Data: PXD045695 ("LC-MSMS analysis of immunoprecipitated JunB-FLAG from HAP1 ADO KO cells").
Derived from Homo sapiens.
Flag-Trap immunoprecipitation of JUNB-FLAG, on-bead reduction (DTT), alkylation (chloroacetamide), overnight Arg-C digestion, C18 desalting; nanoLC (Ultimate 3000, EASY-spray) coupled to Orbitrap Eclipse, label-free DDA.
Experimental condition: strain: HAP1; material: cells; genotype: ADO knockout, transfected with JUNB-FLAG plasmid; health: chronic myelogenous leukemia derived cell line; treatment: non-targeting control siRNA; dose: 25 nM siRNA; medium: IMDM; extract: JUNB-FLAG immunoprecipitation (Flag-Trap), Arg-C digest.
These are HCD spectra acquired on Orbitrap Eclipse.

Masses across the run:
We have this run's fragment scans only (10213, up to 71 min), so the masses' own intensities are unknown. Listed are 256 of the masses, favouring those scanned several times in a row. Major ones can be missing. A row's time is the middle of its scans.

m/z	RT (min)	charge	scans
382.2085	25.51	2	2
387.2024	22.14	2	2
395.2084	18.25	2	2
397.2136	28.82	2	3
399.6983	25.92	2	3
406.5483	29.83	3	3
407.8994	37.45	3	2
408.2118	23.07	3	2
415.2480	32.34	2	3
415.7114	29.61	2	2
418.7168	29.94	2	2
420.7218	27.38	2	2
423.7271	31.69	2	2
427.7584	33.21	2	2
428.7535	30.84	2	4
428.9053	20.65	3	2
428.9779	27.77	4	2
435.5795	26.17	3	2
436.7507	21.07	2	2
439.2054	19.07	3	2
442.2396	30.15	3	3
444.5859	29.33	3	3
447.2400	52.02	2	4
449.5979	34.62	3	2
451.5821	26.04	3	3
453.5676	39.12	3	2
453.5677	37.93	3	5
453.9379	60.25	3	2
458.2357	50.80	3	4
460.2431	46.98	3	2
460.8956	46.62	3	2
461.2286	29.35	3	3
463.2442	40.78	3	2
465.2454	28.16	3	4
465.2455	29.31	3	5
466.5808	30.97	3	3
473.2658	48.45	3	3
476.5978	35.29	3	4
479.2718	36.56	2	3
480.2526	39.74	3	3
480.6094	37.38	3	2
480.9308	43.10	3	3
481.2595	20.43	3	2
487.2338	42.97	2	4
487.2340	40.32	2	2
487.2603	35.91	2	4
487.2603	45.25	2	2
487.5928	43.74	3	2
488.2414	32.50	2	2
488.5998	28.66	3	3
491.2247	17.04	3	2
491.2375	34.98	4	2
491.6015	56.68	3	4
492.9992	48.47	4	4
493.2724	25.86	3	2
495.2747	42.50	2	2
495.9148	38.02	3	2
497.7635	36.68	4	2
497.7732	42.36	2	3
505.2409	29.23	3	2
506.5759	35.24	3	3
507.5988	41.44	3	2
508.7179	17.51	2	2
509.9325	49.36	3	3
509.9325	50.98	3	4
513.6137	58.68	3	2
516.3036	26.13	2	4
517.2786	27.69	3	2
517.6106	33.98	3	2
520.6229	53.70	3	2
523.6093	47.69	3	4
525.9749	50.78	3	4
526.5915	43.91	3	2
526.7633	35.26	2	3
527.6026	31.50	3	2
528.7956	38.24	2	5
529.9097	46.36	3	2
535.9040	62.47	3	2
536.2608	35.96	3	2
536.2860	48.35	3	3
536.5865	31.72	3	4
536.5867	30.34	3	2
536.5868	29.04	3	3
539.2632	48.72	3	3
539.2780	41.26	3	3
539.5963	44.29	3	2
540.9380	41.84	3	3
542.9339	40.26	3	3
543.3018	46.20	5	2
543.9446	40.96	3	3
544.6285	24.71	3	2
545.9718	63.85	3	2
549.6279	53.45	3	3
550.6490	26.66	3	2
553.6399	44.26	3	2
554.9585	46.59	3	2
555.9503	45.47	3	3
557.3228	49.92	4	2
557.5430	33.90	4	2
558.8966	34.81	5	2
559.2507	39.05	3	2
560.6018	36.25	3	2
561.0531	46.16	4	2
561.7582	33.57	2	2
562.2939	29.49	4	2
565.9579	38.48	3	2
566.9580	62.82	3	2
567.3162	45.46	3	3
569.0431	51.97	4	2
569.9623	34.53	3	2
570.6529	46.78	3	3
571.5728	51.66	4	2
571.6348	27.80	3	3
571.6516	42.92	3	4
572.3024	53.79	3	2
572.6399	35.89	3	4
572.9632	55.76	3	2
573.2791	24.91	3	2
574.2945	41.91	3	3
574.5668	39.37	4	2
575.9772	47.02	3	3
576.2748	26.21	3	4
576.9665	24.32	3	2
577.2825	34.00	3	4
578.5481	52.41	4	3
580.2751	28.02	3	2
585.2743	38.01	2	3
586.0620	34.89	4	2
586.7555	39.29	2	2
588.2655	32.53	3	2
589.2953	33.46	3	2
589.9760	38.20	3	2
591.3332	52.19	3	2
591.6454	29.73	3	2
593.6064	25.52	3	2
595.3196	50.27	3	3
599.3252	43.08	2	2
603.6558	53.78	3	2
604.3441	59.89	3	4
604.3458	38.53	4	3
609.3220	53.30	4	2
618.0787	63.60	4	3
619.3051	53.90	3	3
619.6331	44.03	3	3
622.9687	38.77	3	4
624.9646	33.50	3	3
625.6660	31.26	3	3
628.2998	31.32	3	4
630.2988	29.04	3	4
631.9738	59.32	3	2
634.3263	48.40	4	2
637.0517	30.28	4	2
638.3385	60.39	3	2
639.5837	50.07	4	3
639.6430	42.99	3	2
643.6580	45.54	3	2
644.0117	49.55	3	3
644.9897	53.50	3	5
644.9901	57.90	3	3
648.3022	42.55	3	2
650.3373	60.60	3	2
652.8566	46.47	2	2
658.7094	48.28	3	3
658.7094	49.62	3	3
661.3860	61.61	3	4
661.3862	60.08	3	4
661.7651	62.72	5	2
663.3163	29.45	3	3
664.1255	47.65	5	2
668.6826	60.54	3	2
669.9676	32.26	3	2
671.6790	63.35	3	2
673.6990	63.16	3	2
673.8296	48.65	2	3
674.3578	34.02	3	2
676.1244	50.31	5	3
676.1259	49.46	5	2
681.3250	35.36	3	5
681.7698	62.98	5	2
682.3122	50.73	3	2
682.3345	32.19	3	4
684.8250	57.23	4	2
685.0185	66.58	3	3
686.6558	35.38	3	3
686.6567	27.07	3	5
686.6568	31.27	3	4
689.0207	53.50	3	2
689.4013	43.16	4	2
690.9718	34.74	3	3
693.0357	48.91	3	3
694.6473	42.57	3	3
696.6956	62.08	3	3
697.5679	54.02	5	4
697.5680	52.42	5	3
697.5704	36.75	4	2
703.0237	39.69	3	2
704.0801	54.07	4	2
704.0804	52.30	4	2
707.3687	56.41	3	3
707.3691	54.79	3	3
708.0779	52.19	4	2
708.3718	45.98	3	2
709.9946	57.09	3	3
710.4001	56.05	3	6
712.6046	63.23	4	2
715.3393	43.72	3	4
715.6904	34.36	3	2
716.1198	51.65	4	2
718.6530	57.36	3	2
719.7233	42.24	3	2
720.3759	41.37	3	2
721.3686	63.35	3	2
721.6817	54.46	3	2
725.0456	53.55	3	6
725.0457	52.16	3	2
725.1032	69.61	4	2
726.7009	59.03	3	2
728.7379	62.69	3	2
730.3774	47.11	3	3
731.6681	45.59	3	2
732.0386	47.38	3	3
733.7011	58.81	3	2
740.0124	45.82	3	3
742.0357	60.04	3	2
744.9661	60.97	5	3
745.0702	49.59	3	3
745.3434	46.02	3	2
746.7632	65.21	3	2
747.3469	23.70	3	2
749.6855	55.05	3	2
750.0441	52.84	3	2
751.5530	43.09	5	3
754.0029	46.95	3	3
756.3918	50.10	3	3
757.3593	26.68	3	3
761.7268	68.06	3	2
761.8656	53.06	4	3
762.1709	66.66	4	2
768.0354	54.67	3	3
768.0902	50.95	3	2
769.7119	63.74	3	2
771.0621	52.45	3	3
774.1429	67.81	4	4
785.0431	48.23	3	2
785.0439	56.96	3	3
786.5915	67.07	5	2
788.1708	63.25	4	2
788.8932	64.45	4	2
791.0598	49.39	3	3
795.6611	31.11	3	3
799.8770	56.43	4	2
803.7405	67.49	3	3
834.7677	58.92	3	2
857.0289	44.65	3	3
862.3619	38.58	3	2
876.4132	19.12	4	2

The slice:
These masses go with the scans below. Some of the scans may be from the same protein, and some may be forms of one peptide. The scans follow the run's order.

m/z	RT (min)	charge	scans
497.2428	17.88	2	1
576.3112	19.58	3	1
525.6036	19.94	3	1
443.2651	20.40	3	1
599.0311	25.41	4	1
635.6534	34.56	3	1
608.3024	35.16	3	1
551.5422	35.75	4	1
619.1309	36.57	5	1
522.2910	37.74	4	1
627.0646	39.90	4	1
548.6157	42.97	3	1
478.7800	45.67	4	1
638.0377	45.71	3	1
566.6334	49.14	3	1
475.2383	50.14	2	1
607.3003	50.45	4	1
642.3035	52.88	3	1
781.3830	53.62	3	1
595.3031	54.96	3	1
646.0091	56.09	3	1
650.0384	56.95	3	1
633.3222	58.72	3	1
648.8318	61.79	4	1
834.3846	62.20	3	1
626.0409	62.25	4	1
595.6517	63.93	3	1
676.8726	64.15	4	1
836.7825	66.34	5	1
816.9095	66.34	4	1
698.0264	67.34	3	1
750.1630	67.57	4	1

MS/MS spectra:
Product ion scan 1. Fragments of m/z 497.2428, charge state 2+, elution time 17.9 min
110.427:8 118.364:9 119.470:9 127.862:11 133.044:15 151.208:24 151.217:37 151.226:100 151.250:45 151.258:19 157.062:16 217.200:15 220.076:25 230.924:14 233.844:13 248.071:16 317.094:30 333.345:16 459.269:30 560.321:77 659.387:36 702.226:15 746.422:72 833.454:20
Assignment: C(cam)SSVTGVQR
ID confidence: very strong, 99%
Close rivals: nothing close
Peak annotations: [(560.321, "y(5)"), (746.422, "y(7)"), (659.387, "y(6)"), (317.094, "b(3)-H2O"), (459.269, "y(4)"), (220.076, "a(2)"), (833.454, "y(8)"), (248.071, "b(2)"), (133.044, "a(1)")]

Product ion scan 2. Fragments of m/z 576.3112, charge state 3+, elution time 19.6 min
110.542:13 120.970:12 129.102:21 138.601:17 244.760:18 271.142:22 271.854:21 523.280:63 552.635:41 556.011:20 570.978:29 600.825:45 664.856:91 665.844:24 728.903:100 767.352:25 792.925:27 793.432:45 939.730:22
Assignment: AAQKQLEREQEQLR
ID confidence: strong, 90%
Close rivals: nothing close
Peak annotations: [(728.903, "y(11)(2+)"), (664.856, "y(10)(2+)"), (793.432, "y(12)(2+) isotope"), (600.825, "y(9)(2+)"), (552.635, "y(13)(3+)"), (792.925, "y(12)(2+)"), (271.142, "b(3)")]

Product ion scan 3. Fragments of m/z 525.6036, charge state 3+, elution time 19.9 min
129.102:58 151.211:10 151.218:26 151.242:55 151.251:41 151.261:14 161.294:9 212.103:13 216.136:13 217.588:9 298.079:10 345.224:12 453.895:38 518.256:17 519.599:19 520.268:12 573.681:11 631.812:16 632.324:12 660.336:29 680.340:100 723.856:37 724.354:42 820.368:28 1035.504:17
Assignment: KSPNLSKC(cam)GEELGR
ID confidence: very strong, 99%
Close rivals: nothing close
Peak annotations: [(680.340, "y(12)(2+)"), (724.354, "y(13)(2+) isotope"), (453.895, "y(12)(3+)"), (723.856, "y(13)(2+)"), (660.336, "y(6)"), (820.368, "y(7)"), (519.599, "parent-H2O(3+)"), (518.256, "y(9)(2+)"), (1035.504, "y(9)"), (631.812, "y(11)(2+)"), (212.103, "PN internal"), (216.136, "b(2)"), (345.224, "y(3)")]

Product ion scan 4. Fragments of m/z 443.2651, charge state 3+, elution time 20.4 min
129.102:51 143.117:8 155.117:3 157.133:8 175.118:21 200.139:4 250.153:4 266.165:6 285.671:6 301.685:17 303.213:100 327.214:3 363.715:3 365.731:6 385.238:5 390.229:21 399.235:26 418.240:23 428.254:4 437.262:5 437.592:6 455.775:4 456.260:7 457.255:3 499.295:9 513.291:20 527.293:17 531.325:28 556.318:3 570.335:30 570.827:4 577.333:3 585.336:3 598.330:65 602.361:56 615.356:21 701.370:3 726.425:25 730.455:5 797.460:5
Assignment: GIREAAKALDKR
ID confidence: very strong, 99%
Close rivals: nothing close
Peak annotations: [(303.213, "y(2)"), (598.330, "b(6)"), (602.361, "y(5)"), (570.335, "y(10)-H2O(2+)"), (531.325, "y(4)"), (399.235, "b(8)(2+)"), (726.425, "b(7)"), (418.240, "y(3)"), (175.118, "y(1)"), (390.229, "b(8)-H2O(2+)"), (513.291, "b(10)(2+)"), (527.293, "b(5)"), (301.685, "y(5)(2+)"), (499.295, "a(5)"), (143.117, "a(2)"), (456.260, "b(4)"), (437.592, "parent-NH3(3+)"), (365.731, "y(6)(2+)"), (266.165, "y(4)(2+)"), (437.262, "parent-H2O(3+)"), (730.455, "y(6)"), (797.460, "b(8)"), (428.254, "y(8)-NH3(2+)"), (570.827, "y(10)-NH3(2+)"), (200.139, "AK internal"), (455.775, "b(9)(2+)"), (577.333, "b(11)(2+)"), (585.336, "y(5)-NH3"), (327.214, "b(3)"), (363.715, "b(7)(2+)")]

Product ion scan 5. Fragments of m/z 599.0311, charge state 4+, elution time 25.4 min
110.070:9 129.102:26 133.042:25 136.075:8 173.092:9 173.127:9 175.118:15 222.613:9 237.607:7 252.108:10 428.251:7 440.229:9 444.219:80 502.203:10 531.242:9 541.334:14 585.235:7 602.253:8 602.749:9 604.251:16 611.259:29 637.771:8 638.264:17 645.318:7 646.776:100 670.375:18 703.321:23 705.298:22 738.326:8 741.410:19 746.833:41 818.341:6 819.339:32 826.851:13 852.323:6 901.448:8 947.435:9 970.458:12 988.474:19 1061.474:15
Assignment: AEKVLEAC(cam)SIAC(cam)NKNTC(cam)PGDR
ID confidence: very strong, 99%
Close rivals: nothing close
Peak annotations: [(646.776, "y(11)(2+)"), (444.219, "y(4)"), (746.833, "y(13)(2+)"), (819.339, "y(7)"), (611.259, "y(10)(2+)"), (133.042, "imm C(cam)"), (703.321, "y(12)(2+)"), (705.298, "y(6)"), (741.410, "b(7)"), (988.474, "b(9)"), (670.375, "b(6)"), (638.264, "y(11)-NH3(2+)"), (604.251, "y(5)"), (175.118, "y(1)"), (1061.474, "y(9)"), (541.334, "b(5)"), (826.851, "y(14)(2+)"), (970.458, "b(9)-H2O"), (173.092, "a(2)"), (222.613, "y(4)(2+)"), (531.242, "y(9)(2+)"), (947.435, "y(8)"), (602.749, "y(10)-NH3(2+)"), (637.771, "y(11)-H2O(2+)"), (901.448, "b(8)"), (602.253, "y(10)-H2O(2+)"), (738.326, "y(13)-NH3(2+)"), (428.251, "b(4)"), (818.341, "y(14)-NH3(2+)")]

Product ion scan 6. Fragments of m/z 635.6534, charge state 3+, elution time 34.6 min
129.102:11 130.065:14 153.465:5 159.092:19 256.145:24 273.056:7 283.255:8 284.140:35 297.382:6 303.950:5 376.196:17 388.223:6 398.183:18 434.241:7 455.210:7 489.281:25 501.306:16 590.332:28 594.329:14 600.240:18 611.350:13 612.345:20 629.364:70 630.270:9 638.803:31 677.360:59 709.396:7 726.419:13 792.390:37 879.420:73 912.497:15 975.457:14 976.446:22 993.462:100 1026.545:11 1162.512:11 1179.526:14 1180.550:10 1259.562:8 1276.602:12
Assignment: KTGTLQPWNSDSTLNSR
ID confidence: very strong, 99%
Close rivals: nothing close
Peak annotations: [(993.462, "y(9)"), (879.420, "y(8)"), (629.364, "b(6)"), (677.360, "y(6)"), (792.390, "y(7)"), (284.140, "PW internal"), (638.803, "y(11)(2+)"), (590.332, "y(5)"), (489.281, "y(4)"), (256.145, "PW-CO internal"), (976.446, "y(9)-NH3"), (612.345, "b(6)-NH3"), (159.092, "imm W"), (398.183, "PWN internal"), (376.196, "y(3)"), (501.306, "b(5)"), (912.497, "b(8)"), (975.457, "y(9)-H2O"), (611.350, "b(6)-H2O"), (726.419, "b(7)"), (1276.602, "y(11)"), (1162.512, "y(10)-NH3"), (1026.545, "b(9)"), (1259.562, "y(11)-NH3"), (709.396, "b(7)-NH3"), (388.223, "b(4)")]

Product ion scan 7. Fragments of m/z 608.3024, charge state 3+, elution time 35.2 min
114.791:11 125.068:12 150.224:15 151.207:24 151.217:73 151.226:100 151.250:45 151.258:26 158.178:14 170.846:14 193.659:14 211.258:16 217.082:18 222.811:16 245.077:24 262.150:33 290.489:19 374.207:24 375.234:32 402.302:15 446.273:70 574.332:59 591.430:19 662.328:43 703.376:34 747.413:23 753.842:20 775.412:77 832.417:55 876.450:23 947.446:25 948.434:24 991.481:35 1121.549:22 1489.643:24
Assignment: AFRETGITDEEQAISR
ID confidence: very strong, 99%
Close rivals: nothing close
Peak annotations: [(775.412, "b(7)"), (446.273, "y(4)"), (574.332, "y(5)"), (832.417, "y(7)"), (662.328, "b(6)"), (991.481, "b(9)"), (703.376, "y(6)"), (262.150, "y(2)"), (375.234, "y(3)"), (947.446, "y(8)"), (245.077, "DE internal"), (876.450, "b(8)"), (747.413, "a(7)"), (217.082, "TD internal")]

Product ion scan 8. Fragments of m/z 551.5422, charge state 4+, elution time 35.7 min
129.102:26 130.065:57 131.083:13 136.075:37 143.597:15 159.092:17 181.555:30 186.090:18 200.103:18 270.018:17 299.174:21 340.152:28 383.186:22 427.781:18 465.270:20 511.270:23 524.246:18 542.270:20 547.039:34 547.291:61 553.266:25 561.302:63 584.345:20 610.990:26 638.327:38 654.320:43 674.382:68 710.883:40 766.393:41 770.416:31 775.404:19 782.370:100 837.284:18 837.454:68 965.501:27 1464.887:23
Assignment: QDLANLQKQQAQYLEEKR
ID confidence: strong, 90%
Close rivals: nothing close
Peak annotations: [(674.382, "y(5)"), (837.454, "y(6)"), (561.302, "y(4)"), (547.291, "parent-NH3(4+)"), (766.393, "y(12)-NH3(2+)"), (710.883, "y(11)(2+)"), (638.327, "y(10)-NH3(2+)"), (136.075, "imm Y"), (547.039, "parent-H2O(4+)"), (340.152, "b(3)-NH3"), (965.501, "y(7)"), (511.270, "b(9)-H2O(2+)"), (299.174, "LAN internal"), (200.103, "QA internal"), (524.246, "b(5)-H2O"), (186.090, "AN internal"), (143.597, "y(2)-NH3(2+)")]

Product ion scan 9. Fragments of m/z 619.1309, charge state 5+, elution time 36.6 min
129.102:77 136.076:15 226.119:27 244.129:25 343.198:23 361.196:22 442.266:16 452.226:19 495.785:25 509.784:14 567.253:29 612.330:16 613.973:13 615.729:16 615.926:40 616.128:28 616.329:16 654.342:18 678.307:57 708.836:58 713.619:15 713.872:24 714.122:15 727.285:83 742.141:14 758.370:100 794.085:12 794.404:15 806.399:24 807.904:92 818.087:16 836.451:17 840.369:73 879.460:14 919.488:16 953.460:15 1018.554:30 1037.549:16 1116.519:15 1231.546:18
Assignment: no confident match

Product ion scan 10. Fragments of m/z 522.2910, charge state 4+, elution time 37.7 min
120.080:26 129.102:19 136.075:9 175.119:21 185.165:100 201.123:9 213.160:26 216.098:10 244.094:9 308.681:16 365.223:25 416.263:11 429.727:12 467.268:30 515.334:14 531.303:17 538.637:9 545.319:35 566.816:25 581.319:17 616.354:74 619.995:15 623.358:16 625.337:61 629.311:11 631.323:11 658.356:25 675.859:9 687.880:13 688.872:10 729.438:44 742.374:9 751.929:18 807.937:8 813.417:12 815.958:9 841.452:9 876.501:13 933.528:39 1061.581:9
Assignment: LVNEQKELAQGFLANQKR
ID confidence: very strong, 99%
Close rivals: nothing close
Peak annotations: [(185.165, "a(2)"), (616.354, "y(5)"), (625.337, "y(16)(3+)"), (729.438, "y(6)"), (933.528, "y(8)"), (545.319, "y(4)"), (467.268, "y(8)(2+)"), (213.160, "b(2)"), (120.080, "imm F"), (365.223, "y(6)(2+)"), (658.356, "y(17)(3+)"), (566.816, "y(10)(2+)"), (175.119, "y(1)"), (751.929, "y(13)(2+)"), (531.303, "y(9)(2+)"), (623.358, "y(11)(2+)"), (308.681, "y(5)(2+)"), (876.501, "y(7)"), (687.880, "y(12)(2+)"), (216.098, "NE-CO internal"), (1061.581, "y(9)"), (244.094, "NE internal"), (815.958, "y(14)(2+)")]

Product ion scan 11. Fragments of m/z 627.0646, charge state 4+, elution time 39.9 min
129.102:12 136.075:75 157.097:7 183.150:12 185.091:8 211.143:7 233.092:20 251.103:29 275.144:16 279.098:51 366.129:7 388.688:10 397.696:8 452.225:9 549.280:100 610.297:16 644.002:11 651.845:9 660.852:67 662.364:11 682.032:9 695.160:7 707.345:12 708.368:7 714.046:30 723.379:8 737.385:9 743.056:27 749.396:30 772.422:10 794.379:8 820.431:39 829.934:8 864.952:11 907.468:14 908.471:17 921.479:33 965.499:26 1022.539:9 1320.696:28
Assignment: YDSPINSASHIPSSKTASLPGYGR
ID confidence: very strong, 99%
Close rivals: nothing close
Peak annotations: [(549.280, "y(5)"), (136.075, "imm Y"), (660.852, "y(13)(2+)"), (279.098, "b(2)"), (820.431, "y(8)"), (921.479, "y(9)"), (714.046, "y(21)(3+)"), (749.396, "y(7)"), (251.103, "a(2)"), (1320.696, "y(13)"), (743.056, "y(22)(3+)"), (965.499, "y(19)(2+)"), (908.471, "y(18)(2+)"), (275.144, "y(5)(2+)"), (183.150, "PI-CO internal"), (662.364, "y(6)"), (864.952, "y(17)(2+)"), (644.002, "y(19)(3+)"), (452.225, "y(4)"), (651.845, "y(13)-H2O(2+)"), (185.091, "SP internal"), (211.143, "PI internal"), (157.097, "SP-CO internal"), (366.129, "b(3)")]

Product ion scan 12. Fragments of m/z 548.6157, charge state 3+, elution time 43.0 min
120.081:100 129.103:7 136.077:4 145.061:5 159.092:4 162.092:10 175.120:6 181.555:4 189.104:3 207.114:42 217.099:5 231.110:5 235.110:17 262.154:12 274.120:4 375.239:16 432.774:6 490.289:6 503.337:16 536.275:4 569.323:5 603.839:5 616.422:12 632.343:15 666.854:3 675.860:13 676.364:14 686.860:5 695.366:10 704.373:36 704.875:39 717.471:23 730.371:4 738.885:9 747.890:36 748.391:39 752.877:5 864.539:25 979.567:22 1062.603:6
Assignment: FSGSGAGTDFTLKISR
ID confidence: very strong, 99%
Close rivals: nothing close
Peak annotations: [(120.081, "imm F"), (207.114, "a(2)"), (864.539, "y(7)"), (717.471, "y(6)"), (979.567, "y(8)"), (235.110, "b(2)"), (503.337, "y(4)"), (375.239, "y(3)"), (616.422, "y(5)"), (262.154, "y(2)"), (1062.603, "y(9)-H2O"), (175.120, "y(1)"), (432.774, "y(7)(2+)"), (490.289, "y(8)(2+)"), (569.323, "y(10)(2+)"), (145.061, "SG internal"), (217.099, "b(2)-H2O"), (274.120, "b(3)-H2O")]

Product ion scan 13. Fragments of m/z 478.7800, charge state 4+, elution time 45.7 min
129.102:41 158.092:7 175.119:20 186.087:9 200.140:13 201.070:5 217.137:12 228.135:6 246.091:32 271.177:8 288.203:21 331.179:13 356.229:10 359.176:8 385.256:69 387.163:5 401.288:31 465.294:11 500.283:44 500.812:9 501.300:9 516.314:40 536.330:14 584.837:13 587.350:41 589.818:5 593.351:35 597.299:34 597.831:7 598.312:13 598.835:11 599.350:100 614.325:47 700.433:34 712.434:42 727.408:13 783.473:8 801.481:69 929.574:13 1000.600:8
Assignment: KVQSGNINAAKTIADIIR
ID confidence: very strong, 99%
Close rivals: nothing close
Peak annotations: [(801.481, "y(7)"), (614.325, "b(6)"), (500.283, "b(5)"), (587.350, "y(5)"), (516.314, "y(4)"), (593.351, "y(11)(2+)"), (700.433, "y(6)"), (597.299, "b(6)-NH3"), (401.288, "y(3)"), (288.203, "y(2)"), (175.119, "y(1)"), (536.330, "y(10)(2+)"), (929.574, "y(8)"), (584.837, "y(11)-NH3(2+)"), (200.140, "AK internal"), (727.408, "b(7)"), (465.294, "y(8)(2+)"), (356.229, "b(3)"), (500.812, "y(9)(2+)"), (186.087, "NA internal"), (271.177, "y(2)-NH3"), (783.473, "y(7)-H2O"), (597.831, "b(12)-H2O(2+)"), (158.092, "y(1)-NH3"), (228.135, "VQ internal"), (387.163, "QSGN internal")]
Apparently also in the isolation window: GGMIVDPLR [z=2] - b(3) 246.091, b(4) 359.176, y(3) 385.256, y(5) 599.350, y(6) 712.434

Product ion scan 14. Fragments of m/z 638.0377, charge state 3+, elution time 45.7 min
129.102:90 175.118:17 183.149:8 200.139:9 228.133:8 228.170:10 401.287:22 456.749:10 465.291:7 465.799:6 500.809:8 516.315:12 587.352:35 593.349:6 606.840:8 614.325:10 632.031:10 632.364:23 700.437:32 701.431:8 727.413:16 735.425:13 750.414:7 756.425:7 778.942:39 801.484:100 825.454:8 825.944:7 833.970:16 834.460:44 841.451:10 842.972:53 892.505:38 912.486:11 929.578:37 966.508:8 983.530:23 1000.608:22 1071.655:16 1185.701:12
Same neutral mass as scan 13, at another charge and at about the same time. Shared peaks include that scan's y(4), y(5), y(6), y(7), y(8), y(8)(2+), y(9)(2+) and y(11)(2+).
Assignment: KVQSGNINAAKTIADIIR
ID confidence: very strong, 99%
Close rivals: nothing close
Peak annotations: [(801.484, "y(7)"), (842.972, "y(16)(2+)"), (834.460, "y(16)-NH3(2+)"), (778.942, "y(15)(2+)"), (892.505, "y(17)(2+)"), (929.578, "y(8)"), (587.352, "y(5)"), (700.437, "y(6)"), (632.364, "parent-NH3(3+)"), (983.530, "b(10)"), (1000.608, "y(9)"), (401.287, "y(3)"), (175.118, "y(1)"), (833.970, "y(16)-H2O(2+)"), (727.413, "b(7)"), (1071.655, "y(10)"), (735.425, "y(14)(2+)"), (1185.701, "y(11)"), (516.315, "y(4)"), (912.486, "b(9)"), (841.451, "b(8)"), (632.031, "parent-H2O(3+)"), (456.749, "b(9)(2+)"), (614.325, "b(6)"), (228.170, "b(2)"), (200.139, "AK internal"), (606.840, "b(12)(2+)"), (228.133, "VQ internal"), (966.508, "b(10)-NH3"), (500.809, "y(9)(2+)"), (465.291, "y(8)(2+)"), (593.349, "y(11)(2+)")]

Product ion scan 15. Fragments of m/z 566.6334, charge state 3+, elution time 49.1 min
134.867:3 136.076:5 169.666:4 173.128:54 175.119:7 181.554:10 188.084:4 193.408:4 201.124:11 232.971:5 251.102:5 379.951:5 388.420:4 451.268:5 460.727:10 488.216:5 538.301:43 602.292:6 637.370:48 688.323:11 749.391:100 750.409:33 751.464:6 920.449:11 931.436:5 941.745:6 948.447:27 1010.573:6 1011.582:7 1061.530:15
Assignment: SISERDPYLVSYLR
ID confidence: very strong, 99%
Close rivals: nothing close
Peak annotations: [(749.391, "y(12)(2+)"), (173.128, "a(2)"), (637.370, "y(5)"), (538.301, "y(4)"), (948.447, "b(8)"), (1061.530, "b(9)"), (201.124, "b(2)"), (920.449, "a(8)"), (688.323, "b(6)"), (175.119, "y(1)"), (1011.582, "y(8) isotope"), (1010.573, "y(8)"), (451.268, "y(3)"), (136.076, "imm Y"), (251.102, "SY internal")]

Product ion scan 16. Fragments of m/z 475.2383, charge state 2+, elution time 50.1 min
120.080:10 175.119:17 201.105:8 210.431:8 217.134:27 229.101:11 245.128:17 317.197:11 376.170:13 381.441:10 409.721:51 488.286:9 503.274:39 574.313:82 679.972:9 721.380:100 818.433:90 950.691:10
Assignment: MPFAWAAR
ID confidence: very strong, 99%
Close rivals: nothing close
Peak annotations: [(721.380, "y(6)"), (818.433, "y(7)"), (574.313, "y(5)"), (409.721, "y(7)(2+)"), (503.274, "y(4)"), (217.134, "PF-CO internal"), (175.119, "y(1)"), (245.128, "PF internal"), (376.170, "b(3)"), (317.197, "y(3)"), (229.101, "b(2)"), (120.080, "imm F"), (201.105, "a(2)")]

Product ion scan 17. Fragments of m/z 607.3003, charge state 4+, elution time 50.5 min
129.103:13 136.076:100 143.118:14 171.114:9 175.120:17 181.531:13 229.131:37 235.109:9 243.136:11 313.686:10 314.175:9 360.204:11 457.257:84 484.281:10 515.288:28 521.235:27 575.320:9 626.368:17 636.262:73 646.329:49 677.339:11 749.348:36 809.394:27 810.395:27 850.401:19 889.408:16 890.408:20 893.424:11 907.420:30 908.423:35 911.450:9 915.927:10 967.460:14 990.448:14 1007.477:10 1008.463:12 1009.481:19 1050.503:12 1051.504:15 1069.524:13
Assignment: AVLEALGSC(cam)LNNKYSEGYPGQR
ID confidence: strong, 90%
Close rivals: nothing close
Peak annotations: [(136.076, "imm Y"), (457.257, "y(4)"), (229.131, "y(4)(2+)"), (175.120, "y(1)"), (143.118, "a(2)"), (677.339, "y(6)"), (893.424, "y(8)"), (360.204, "y(3)"), (484.281, "b(5)"), (1007.477, "y(18)(2+)"), (314.175, "LEA internal"), (171.114, "b(2)")]
Apparently also in the isolation window: KGTDIMYTGTLDC(cam)WR [z=3] - b(5) 515.288, y(3) 521.235, y(4) 636.262, b(6) 646.329, y(5) 749.348, b(7) 809.394, y(7) 907.420, b(9) 967.460, y(8) 1008.463

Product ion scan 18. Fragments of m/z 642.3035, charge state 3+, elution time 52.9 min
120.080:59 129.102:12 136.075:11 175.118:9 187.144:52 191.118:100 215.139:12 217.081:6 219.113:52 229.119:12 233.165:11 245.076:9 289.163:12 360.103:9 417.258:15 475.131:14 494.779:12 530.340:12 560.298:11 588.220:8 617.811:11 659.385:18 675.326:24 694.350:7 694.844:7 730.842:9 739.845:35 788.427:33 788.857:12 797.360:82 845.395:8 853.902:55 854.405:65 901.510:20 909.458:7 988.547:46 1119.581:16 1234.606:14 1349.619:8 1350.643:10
Assignment: AFLDEDDMSLEEIKNR
ID confidence: very strong, 99%
Close rivals: nothing close
Peak annotations: [(191.118, "a(2)"), (797.360, "y(13)(2+)"), (854.405, "y(14)(2+) isotope"), (120.080, "imm F"), (853.902, "y(14)(2+)"), (219.113, "b(2)"), (988.547, "y(8)"), (739.845, "y(12)(2+)"), (788.427, "y(6)"), (675.326, "y(11)(2+)"), (901.510, "y(7)"), (659.385, "y(5)"), (1119.581, "y(9)"), (417.258, "y(3)"), (1234.606, "y(10)"), (475.131, "DEDD internal"), (530.340, "y(4)"), (788.857, "y(13)-NH3(2+)"), (289.163, "y(2)"), (494.779, "y(8)(2+)"), (229.119, "LD internal"), (617.811, "y(10)(2+)"), (560.298, "y(9)(2+)"), (175.118, "y(1)"), (730.842, "y(12)-H2O(2+)"), (245.076, "DE internal"), (360.103, "DED internal"), (1349.619, "y(11)"), (845.395, "y(14)-NH3(2+)"), (217.081, "DE-CO internal")]

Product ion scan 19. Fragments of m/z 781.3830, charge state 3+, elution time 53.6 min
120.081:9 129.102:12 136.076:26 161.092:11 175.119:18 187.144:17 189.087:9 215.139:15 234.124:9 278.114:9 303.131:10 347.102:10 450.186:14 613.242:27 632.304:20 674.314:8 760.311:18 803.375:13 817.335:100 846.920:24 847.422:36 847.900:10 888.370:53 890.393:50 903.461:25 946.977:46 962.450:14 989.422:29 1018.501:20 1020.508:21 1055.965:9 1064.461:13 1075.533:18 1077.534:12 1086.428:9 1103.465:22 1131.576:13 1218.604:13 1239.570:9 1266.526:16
Assignment: TSNFSLMTELSIKSGNPGESSR
ID confidence: very strong, 99%
Close rivals: nothing close
Peak annotations: [(890.393, "y(9)"), (946.977, "y(18)(2+)"), (847.422, "b(16)-NH3(2+)"), (903.461, "y(17)(2+)"), (846.920, "y(16)(2+)"), (1020.508, "y(19)(2+)"), (632.304, "y(6)"), (1018.501, "y(10)"), (175.119, "y(1)"), (1131.576, "y(11)"), (803.375, "y(8)"), (1218.604, "y(12)"), (1077.534, "y(20)(2+)"), (161.092, "a(2)"), (303.131, "b(3)"), (189.087, "b(2)"), (120.081, "imm F")]
Apparently also in the isolation window: LTGEC(cam)LKC(cam)IYNTAGFYC(cam)DR [z=3] - b(2) 215.139, y(4) 613.242, y(5) 760.311, y(6) 817.335, y(7) 888.370, b(8) 962.450, y(8) 989.422, b(9) 1075.533, y(9) 1103.465, y(10) 1266.526

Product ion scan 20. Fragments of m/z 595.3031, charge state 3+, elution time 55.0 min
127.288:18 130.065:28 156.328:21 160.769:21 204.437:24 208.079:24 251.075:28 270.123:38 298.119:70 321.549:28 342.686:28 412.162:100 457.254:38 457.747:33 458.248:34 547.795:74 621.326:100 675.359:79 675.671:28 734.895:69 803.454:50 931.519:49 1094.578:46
Assignment: EWNLFYQKQMQLR
ID confidence: very strong, 99%
Close rivals: nothing close
Peak annotations: [(412.162, "b(3)-H2O"), (621.326, "y(9)(2+)"), (675.359, "y(5)"), (547.795, "y(8)(2+)"), (298.119, "b(2)-H2O"), (734.895, "y(11)(2+)"), (803.454, "y(6)"), (931.519, "y(7)"), (1094.578, "y(8)"), (458.248, "y(7)-NH3(2+) isotope"), (457.747, "y(7)-NH3(2+)")]

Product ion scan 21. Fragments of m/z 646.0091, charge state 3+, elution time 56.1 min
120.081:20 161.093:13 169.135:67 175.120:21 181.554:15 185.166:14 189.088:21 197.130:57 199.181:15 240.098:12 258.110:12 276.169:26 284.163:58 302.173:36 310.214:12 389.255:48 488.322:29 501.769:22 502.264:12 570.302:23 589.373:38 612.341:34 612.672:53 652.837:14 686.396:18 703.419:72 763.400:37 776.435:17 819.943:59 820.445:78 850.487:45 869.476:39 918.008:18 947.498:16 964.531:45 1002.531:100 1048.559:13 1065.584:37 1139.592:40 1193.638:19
Assignment: TSLIAEQQTNFNTVLTR
ID confidence: very strong, 99%
Close rivals: nothing close
Peak annotations: [(703.419, "y(6)"), (284.163, "b(3)-H2O"), (389.255, "y(3)"), (850.487, "y(7)"), (964.531, "y(8)"), (589.373, "y(5)"), (1065.584, "y(9)"), (302.173, "b(3)"), (488.322, "y(4)"), (276.169, "y(2)"), (189.088, "b(2)"), (175.120, "y(1)"), (120.081, "imm F"), (1193.638, "y(10)"), (918.008, "y(16)(2+)"), (686.396, "y(6)-NH3"), (947.498, "y(8)-NH3"), (652.837, "y(11)-NH3(2+)"), (161.093, "a(2)"), (1048.559, "y(9)-NH3"), (258.110, "EQ internal"), (240.098, "EQ-H2O internal")]

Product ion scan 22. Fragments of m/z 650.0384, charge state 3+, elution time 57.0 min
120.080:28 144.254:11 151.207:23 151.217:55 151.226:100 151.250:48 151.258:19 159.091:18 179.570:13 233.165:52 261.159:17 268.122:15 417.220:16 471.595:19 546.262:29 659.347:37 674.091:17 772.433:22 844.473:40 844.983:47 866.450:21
Assignment: FIFEKKLAQALLEQGGR
ID confidence: strong, 90%
Close rivals: nothing close
Peak annotations: [(233.165, "a(2)"), (844.473, "y(15)(2+)"), (659.347, "y(6)"), (546.262, "y(5)"), (120.080, "imm F"), (772.433, "y(7)"), (261.159, "b(2)"), (417.220, "y(4)")]

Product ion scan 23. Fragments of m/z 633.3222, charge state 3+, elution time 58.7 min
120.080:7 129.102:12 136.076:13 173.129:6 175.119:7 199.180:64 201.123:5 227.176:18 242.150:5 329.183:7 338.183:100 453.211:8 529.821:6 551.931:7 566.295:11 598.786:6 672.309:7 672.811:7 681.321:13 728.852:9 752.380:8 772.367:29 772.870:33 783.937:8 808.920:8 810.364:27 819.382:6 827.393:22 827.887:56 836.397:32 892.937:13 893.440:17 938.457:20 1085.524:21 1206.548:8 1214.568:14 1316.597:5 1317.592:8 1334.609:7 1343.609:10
Assignment: LLQSLEEFKEDIDYR
ID confidence: very strong, 99%
Close rivals: nothing close
Peak annotations: [(338.183, "y(2)"), (199.180, "a(2)"), (827.887, "y(13)-NH3(2+)"), (772.870, "y(12)(2+) isotope"), (836.397, "y(13)(2+)"), (772.367, "y(12)(2+)"), (810.364, "y(6)"), (827.393, "y(13)-H2O(2+)"), (1085.524, "y(8)"), (938.457, "y(7)"), (227.176, "b(2)"), (893.440, "y(14)(2+) isotope"), (1214.568, "y(9)"), (892.937, "y(14)(2+)"), (136.076, "imm Y"), (681.321, "y(5)"), (566.295, "y(4)"), (1343.609, "y(10)"), (728.852, "y(11)(2+)"), (453.211, "y(3)"), (120.080, "imm F"), (672.811, "y(10)(2+) isotope"), (672.309, "y(10)(2+)"), (175.119, "y(1)"), (329.183, "LQS internal"), (598.786, "y(9)-H2O(2+)"), (173.129, "SL-CO internal"), (201.123, "SL internal"), (242.150, "LQ internal")]

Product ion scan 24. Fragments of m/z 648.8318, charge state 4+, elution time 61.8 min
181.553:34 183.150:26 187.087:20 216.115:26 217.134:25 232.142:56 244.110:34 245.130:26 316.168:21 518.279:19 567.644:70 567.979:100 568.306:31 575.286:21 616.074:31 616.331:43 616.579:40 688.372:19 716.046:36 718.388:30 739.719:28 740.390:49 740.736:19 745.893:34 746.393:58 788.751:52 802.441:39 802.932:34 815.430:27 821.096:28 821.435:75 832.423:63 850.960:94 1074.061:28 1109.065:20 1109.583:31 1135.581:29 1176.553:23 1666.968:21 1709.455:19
Assignment: MPFAWAARPIFKDTQGSLDLDGR
ID confidence: strong, 90%
Close rivals: nothing close
Peak annotations: [(821.435, "y(22)(3+) isotope"), (832.423, "y(8)"), (232.142, "y(2)"), (788.751, "y(21)(3+)"), (616.331, "y(22)(4+) isotope"), (616.579, "y(22)(4+) 2nd isotope"), (716.046, "y(19)(3+)"), (616.074, "y(22)(4+)"), (739.719, "y(20)(3+)"), (821.096, "y(22)(3+)"), (1176.553, "y(11)"), (575.286, "y(5)"), (316.168, "PFA internal"), (1109.065, "y(20)(2+)"), (688.372, "y(6)")]

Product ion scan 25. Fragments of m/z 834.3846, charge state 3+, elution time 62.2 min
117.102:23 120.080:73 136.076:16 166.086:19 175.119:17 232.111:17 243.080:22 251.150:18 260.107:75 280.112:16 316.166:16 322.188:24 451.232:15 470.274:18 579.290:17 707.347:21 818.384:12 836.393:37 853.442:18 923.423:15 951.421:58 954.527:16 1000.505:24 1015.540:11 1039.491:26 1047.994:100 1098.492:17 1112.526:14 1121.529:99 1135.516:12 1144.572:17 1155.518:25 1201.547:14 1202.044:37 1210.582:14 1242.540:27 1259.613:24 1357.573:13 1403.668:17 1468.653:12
Assignment: VC(cam)FPERILEDSGFDEQQEFR
ID confidence: very strong, 99%
Close rivals: nothing close
Peak annotations: [(1047.994, "y(17)(2+)"), (1121.529, "y(18)(2+)"), (260.107, "b(2)"), (120.080, "imm F"), (951.421, "y(7)"), (1202.044, "y(19)(2+) isotope"), (836.393, "y(6)"), (1242.540, "y(10)"), (1039.491, "y(17)-NH3(2+)"), (1155.518, "y(9)"), (322.188, "y(2)"), (1259.613, "b(10)"), (707.347, "y(5)"), (232.111, "a(2)"), (175.119, "y(1)"), (1403.668, "b(12)"), (1098.492, "y(8)"), (579.290, "y(4)"), (1144.572, "b(9)"), (451.232, "y(3)"), (1112.526, "y(18)-H2O(2+)"), (1201.547, "y(19)(2+)"), (1357.573, "y(11)"), (818.384, "y(6)-H2O"), (1015.540, "b(8)")]

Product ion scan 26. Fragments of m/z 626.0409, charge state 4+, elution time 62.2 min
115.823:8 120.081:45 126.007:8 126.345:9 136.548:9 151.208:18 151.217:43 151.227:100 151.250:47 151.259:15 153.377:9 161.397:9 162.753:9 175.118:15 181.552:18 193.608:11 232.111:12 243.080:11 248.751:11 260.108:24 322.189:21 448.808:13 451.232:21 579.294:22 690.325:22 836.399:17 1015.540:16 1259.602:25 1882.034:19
The same neutral mass as scan 25, at another charge and at about the same time. Recurring here: scan 25's b(2), b(8), b(10), y(1), y(2), y(3), y(4) and y(6).
Assignment: VC(cam)FPERILEDSGFDEQQEFR
ID confidence: strong, 90%
Close rivals: nothing close
Peak annotations: [(120.081, "imm F"), (1259.602, "b(10)"), (260.108, "b(2)"), (579.294, "y(4)"), (690.325, "y(5)-NH3"), (451.232, "y(3)"), (322.189, "y(2)"), (836.399, "y(6)"), (1015.540, "b(8)"), (175.118, "y(1)"), (232.111, "a(2)")]

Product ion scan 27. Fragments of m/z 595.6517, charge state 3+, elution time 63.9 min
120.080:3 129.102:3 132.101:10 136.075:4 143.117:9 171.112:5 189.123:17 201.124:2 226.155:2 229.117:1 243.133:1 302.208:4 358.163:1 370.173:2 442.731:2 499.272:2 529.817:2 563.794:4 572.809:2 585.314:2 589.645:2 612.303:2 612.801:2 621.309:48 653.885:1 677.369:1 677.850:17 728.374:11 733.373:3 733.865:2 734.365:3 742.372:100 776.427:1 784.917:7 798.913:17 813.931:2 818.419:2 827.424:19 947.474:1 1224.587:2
Assignment: RRALEEELEDLELGL
ID confidence: very strong, 99%
Close rivals: nothing close
Peak annotations: [(742.372, "b(12)(2+)"), (621.309, "b(10)(2+)"), (827.424, "b(14)(2+)"), (189.123, "y(2)"), (798.913, "b(13)(2+)"), (677.850, "b(11)(2+)"), (132.101, "y(1)"), (171.112, "y(2)-H2O"), (302.208, "y(3)"), (563.794, "b(9)(2+)"), (733.373, "b(12)-H2O(2+)"), (734.365, "b(12)-NH3(2+) isotope"), (201.124, "DL-CO internal"), (499.272, "b(8)(2+)"), (442.731, "b(7)(2+)"), (589.645, "parent-H2O(3+)"), (612.801, "b(10)-NH3(2+)"), (733.865, "b(12)-NH3(2+)"), (612.303, "b(10)-H2O(2+)"), (1224.587, "b(10)-NH3"), (818.419, "b(14)-H2O(2+)"), (229.117, "DL internal"), (243.133, "LE internal")]

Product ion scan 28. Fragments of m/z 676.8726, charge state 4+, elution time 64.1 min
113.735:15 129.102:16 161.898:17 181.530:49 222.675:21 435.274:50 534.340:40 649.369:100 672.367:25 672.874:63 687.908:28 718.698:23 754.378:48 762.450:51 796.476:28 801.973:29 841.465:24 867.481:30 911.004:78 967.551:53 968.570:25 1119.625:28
Assignment: QSKNEALLSMVEKKGDLALDVLFR
ID confidence: strong, 90%
Close rivals: nothing close
Peak annotations: [(649.369, "y(5)"), (911.004, "y(16)(2+)"), (967.551, "y(17)(2+)"), (762.450, "y(6)"), (435.274, "y(3)"), (754.378, "b(7)-NH3"), (534.340, "y(4)"), (867.481, "y(15)(2+)"), (801.973, "y(14)(2+)"), (687.908, "y(12)(2+)"), (672.367, "parent-H2O(4+)")]

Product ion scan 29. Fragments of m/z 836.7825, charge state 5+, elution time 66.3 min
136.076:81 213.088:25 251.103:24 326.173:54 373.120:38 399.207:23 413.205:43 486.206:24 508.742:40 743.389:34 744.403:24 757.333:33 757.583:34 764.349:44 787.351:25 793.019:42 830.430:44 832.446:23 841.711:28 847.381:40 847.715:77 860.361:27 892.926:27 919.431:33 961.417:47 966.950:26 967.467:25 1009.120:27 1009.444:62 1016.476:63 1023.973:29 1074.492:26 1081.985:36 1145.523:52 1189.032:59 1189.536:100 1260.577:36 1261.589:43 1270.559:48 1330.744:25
Assignment: LLC(cam)VAWSPLDPDC(cam)IYSGADDFC(cam)VHKWLTSMQDHSR
ID confidence: strong, 90%
Close rivals: nothing close
Peak annotations: [(1189.536, "y(20)(2+) isotope"), (136.076, "imm Y"), (847.715, "y(21)(3+) isotope"), (1189.032, "y(20)(2+)"), (326.173, "PLD internal"), (1145.523, "y(19)(2+)"), (1270.559, "y(21)(2+)"), (961.417, "y(8)"), (830.430, "b(7)"), (413.205, "SPLD internal"), (1261.589, "y(10) isotope"), (793.019, "y(20)(3+)"), (847.381, "y(21)(3+)"), (373.120, "PDC(cam) internal"), (1260.577, "y(10)"), (743.389, "b(6)"), (1023.973, "y(16)(2+)"), (892.926, "y(14)(2+)"), (1009.120, "y(25)(3+)"), (860.361, "y(7)"), (1074.492, "y(9)"), (213.088, "DP internal"), (251.103, "YS internal"), (486.206, "PDC(cam)I internal"), (399.207, "y(3)")]

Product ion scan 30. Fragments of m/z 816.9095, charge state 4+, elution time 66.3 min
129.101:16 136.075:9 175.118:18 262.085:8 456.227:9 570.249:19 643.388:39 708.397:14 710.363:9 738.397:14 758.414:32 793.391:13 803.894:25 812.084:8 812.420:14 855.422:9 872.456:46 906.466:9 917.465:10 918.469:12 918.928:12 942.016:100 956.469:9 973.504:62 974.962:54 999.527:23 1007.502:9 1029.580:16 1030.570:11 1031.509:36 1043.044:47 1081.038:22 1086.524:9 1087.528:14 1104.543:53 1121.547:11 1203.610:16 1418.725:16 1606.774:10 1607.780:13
Assignment: TC(cam)LGPKSMMKMLLDPMGGIVMTNDGNAILR
ID confidence: strong, 90%
Close rivals: nothing close
Peak annotations: [(973.504, "y(9)"), (974.962, "b(18)(2+)"), (1104.543, "y(10)"), (872.456, "y(8)"), (643.388, "y(6)"), (1031.509, "b(19)(2+)"), (758.414, "y(7)"), (803.894, "b(14)(2+)"), (1081.038, "b(20)(2+)"), (175.118, "y(1)"), (1203.610, "y(11)"), (1087.528, "y(10)-NH3"), (1607.780, "b(14) isotope"), (1606.774, "b(14)"), (456.227, "PMGGI internal"), (262.085, "b(2)")]

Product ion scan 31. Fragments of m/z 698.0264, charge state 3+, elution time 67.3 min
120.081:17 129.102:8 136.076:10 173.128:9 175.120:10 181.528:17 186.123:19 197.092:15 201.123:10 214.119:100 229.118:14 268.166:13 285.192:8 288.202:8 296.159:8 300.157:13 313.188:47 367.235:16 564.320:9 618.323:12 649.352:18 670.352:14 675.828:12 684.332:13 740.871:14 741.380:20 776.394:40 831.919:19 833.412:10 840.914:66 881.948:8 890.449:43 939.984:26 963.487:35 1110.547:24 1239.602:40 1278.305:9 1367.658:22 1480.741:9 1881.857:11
Assignment: VNVVEALQEFWQMKQSR
ID confidence: very strong, 99%
Close rivals: nothing close
Peak annotations: [(214.119, "b(2)"), (840.914, "y(13)(2+)"), (313.188, "b(3)"), (890.449, "y(14)(2+)"), (776.394, "y(12)(2+)"), (1239.602, "y(9)"), (963.487, "y(7)"), (939.984, "y(15)(2+)"), (1110.547, "y(8)"), (1367.658, "y(10)"), (741.380, "y(11)(2+) isotope"), (186.123, "a(2)"), (649.352, "y(5)"), (120.081, "imm F"), (197.092, "b(2)-NH3"), (229.118, "VE internal"), (740.871, "y(11)(2+)"), (300.157, "VEA internal"), (684.332, "y(10)(2+)"), (175.120, "y(1)"), (201.123, "VE-CO internal"), (1480.741, "y(11)"), (296.159, "b(3)-NH3"), (285.192, "a(3)")]

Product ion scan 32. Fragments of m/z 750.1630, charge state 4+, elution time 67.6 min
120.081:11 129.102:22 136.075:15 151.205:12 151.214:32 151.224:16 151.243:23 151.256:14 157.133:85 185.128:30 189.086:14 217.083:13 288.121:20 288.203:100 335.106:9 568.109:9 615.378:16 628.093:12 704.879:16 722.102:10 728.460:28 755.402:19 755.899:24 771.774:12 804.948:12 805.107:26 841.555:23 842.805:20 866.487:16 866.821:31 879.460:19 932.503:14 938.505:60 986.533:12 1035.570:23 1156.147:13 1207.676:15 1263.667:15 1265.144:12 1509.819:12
Assignment: ALSEALTELGYKIVTGGSDNHLILVDLR
ID confidence: strong, 90%
Close rivals: nothing close
Peak annotations: [(288.203, "y(2)"), (157.133, "a(2)"), (938.505, "y(26)(3+)"), (866.821, "y(24)(3+) isotope"), (185.128, "b(2)"), (728.460, "y(6)"), (805.107, "y(22)(3+)"), (755.899, "y(14)(2+) isotope"), (1035.570, "y(19)(2+)"), (841.555, "y(7)"), (842.805, "y(23)(3+)"), (288.121, "SEA internal"), (755.402, "y(14)(2+)"), (615.378, "y(5)"), (704.879, "y(13)(2+)"), (866.487, "y(24)(3+)"), (1207.676, "y(10)"), (136.075, "imm Y"), (189.086, "SE-CO internal"), (217.083, "SE internal"), (1509.819, "y(14)"), (804.948, "y(15)(2+)")]

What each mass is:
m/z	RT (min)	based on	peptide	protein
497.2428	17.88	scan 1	C(cam)SSVTGVQR	TBC1D4
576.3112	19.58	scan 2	AAQKQLEREQEQLR	AKAP13
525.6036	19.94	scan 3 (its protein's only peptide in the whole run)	KSPNLSKC(cam)GEELGR	PSMD8 (rests on one peptide)
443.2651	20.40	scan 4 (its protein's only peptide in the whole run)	GIREAAKALDKR	RPS12 (rests on one peptide)
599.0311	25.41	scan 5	AEKVLEAC(cam)SIAC(cam)NKNTC(cam)PGDR	SHMT1
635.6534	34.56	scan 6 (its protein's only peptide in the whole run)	KTGTLQPWNSDSTLNSR	RACGAP1 (rests on one peptide)
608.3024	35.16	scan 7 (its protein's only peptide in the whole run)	AFRETGITDEEQAISR	USP25 (rests on one peptide)
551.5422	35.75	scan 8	QDLANLQKQQAQYLEEKR	AKAP13
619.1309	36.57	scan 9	unknown	-
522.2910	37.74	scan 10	LVNEQKELAQGFLANQKR	RB1CC1
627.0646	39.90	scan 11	YDSPINSASHIPSSKTASLPGYGR	ABLIM1
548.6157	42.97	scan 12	FSGSGAGTDFTLKISR	IGKV2D-24 (or a close relative)
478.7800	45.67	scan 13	KVQSGNINAAKTIADIIR	CCT3
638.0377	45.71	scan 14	KVQSGNINAAKTIADIIR	CCT3
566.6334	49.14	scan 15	SISERDPYLVSYLR	CARD8
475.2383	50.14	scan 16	MPFAWAAR	DOCK11 (or a close relative)
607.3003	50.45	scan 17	AVLEALGSC(cam)LNNKYSEGYPGQR	SHMT1
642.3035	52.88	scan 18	AFLDEDDMSLEEIKNR	ANKLE2
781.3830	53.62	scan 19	TSNFSLMTELSIKSGNPGESSR	MLST8
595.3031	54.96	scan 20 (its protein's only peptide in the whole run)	EWNLFYQKQMQLR	RECQL5 (rests on one peptide)
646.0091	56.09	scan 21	TSLIAEQQTNFNTVLTR	RB1CC1
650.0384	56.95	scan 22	FIFEKKLAQALLEQGGR	ANKLE2
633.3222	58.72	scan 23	LLQSLEEFKEDIDYR	TCEAL7
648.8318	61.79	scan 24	MPFAWAARPIFKDTQGSLDLDGR	DOCK11
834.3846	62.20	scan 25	VC(cam)FPERILEDSGFDEQQEFR	TBC1D4
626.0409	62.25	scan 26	VC(cam)FPERILEDSGFDEQQEFR	TBC1D4
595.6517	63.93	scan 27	RRALEEELEDLELGL	PYM1
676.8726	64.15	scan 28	QSKNEALLSMVEKKGDLALDVLFR	CARD8
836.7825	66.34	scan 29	LLC(cam)VAWSPLDPDC(cam)IYSGADDFC(cam)VHKWLTSMQDHSR	GEMIN5
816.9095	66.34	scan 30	TC(cam)LGPKSMMKMLLDPMGGIVMTNDGNAILR	CCT3
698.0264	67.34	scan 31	VNVVEALQEFWQMKQSR	LIX1L
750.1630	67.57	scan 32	ALSEALTELGYKIVTGGSDNHLILVDLR	SHMT1

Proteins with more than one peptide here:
- Scans 1, 25 and 26: 2 peptides of TBC1 domain family member 4 (TBC1D4, O60343). These scans cover residues 294-313 and 316-324 of its 1298 residues.
- Scans 2 and 8: 2 peptides of A-kinase anchor protein 13 (AKAP13, Q12802). These scans cover residues 2582-2599 and 2656-2669 of its 2813 residues.
- Scans 5, 17 and 32: 3 peptides of Serine hydroxymethyltransferase, cytosolic (SHMT1, P34896). These scans cover residues 60-81, 337-364 and 373-393 of its 483 residues.
- Scans 10 and 21: 2 peptides of RB1-inducible coiled-coil protein 1 (RB1CC1, Q8TDY2). These scans cover residues 382-399 and 1322-1338 of its 1594 residues.
- Scans 13, 14 and 30: 2 peptides of T-complex protein 1 subunit gamma (CCT3, P49368). These scans cover residues 21-68 of its 545 residues.
- Scans 15 and 28: 2 peptides of Caspase recruitment domain-containing protein 8 (CARD8, Q9Y2G2). These scans cover residues 496-533 of its 537 residues.
- Scans 16 and 24: 2 peptides of Dedicator of cytokinesis protein 11 (DOCK11, Q5JSL3). These scans cover residues 525-547 of its 2073 residues. 1 of the peptides could also come from a close relative.
- Scans 18 and 22: 2 peptides of Ankyrin repeat and LEM domain-containing protein 2 (ANKLE2, Q86XL3). These scans cover residues 100-116 and 639-654 of its 938 residues.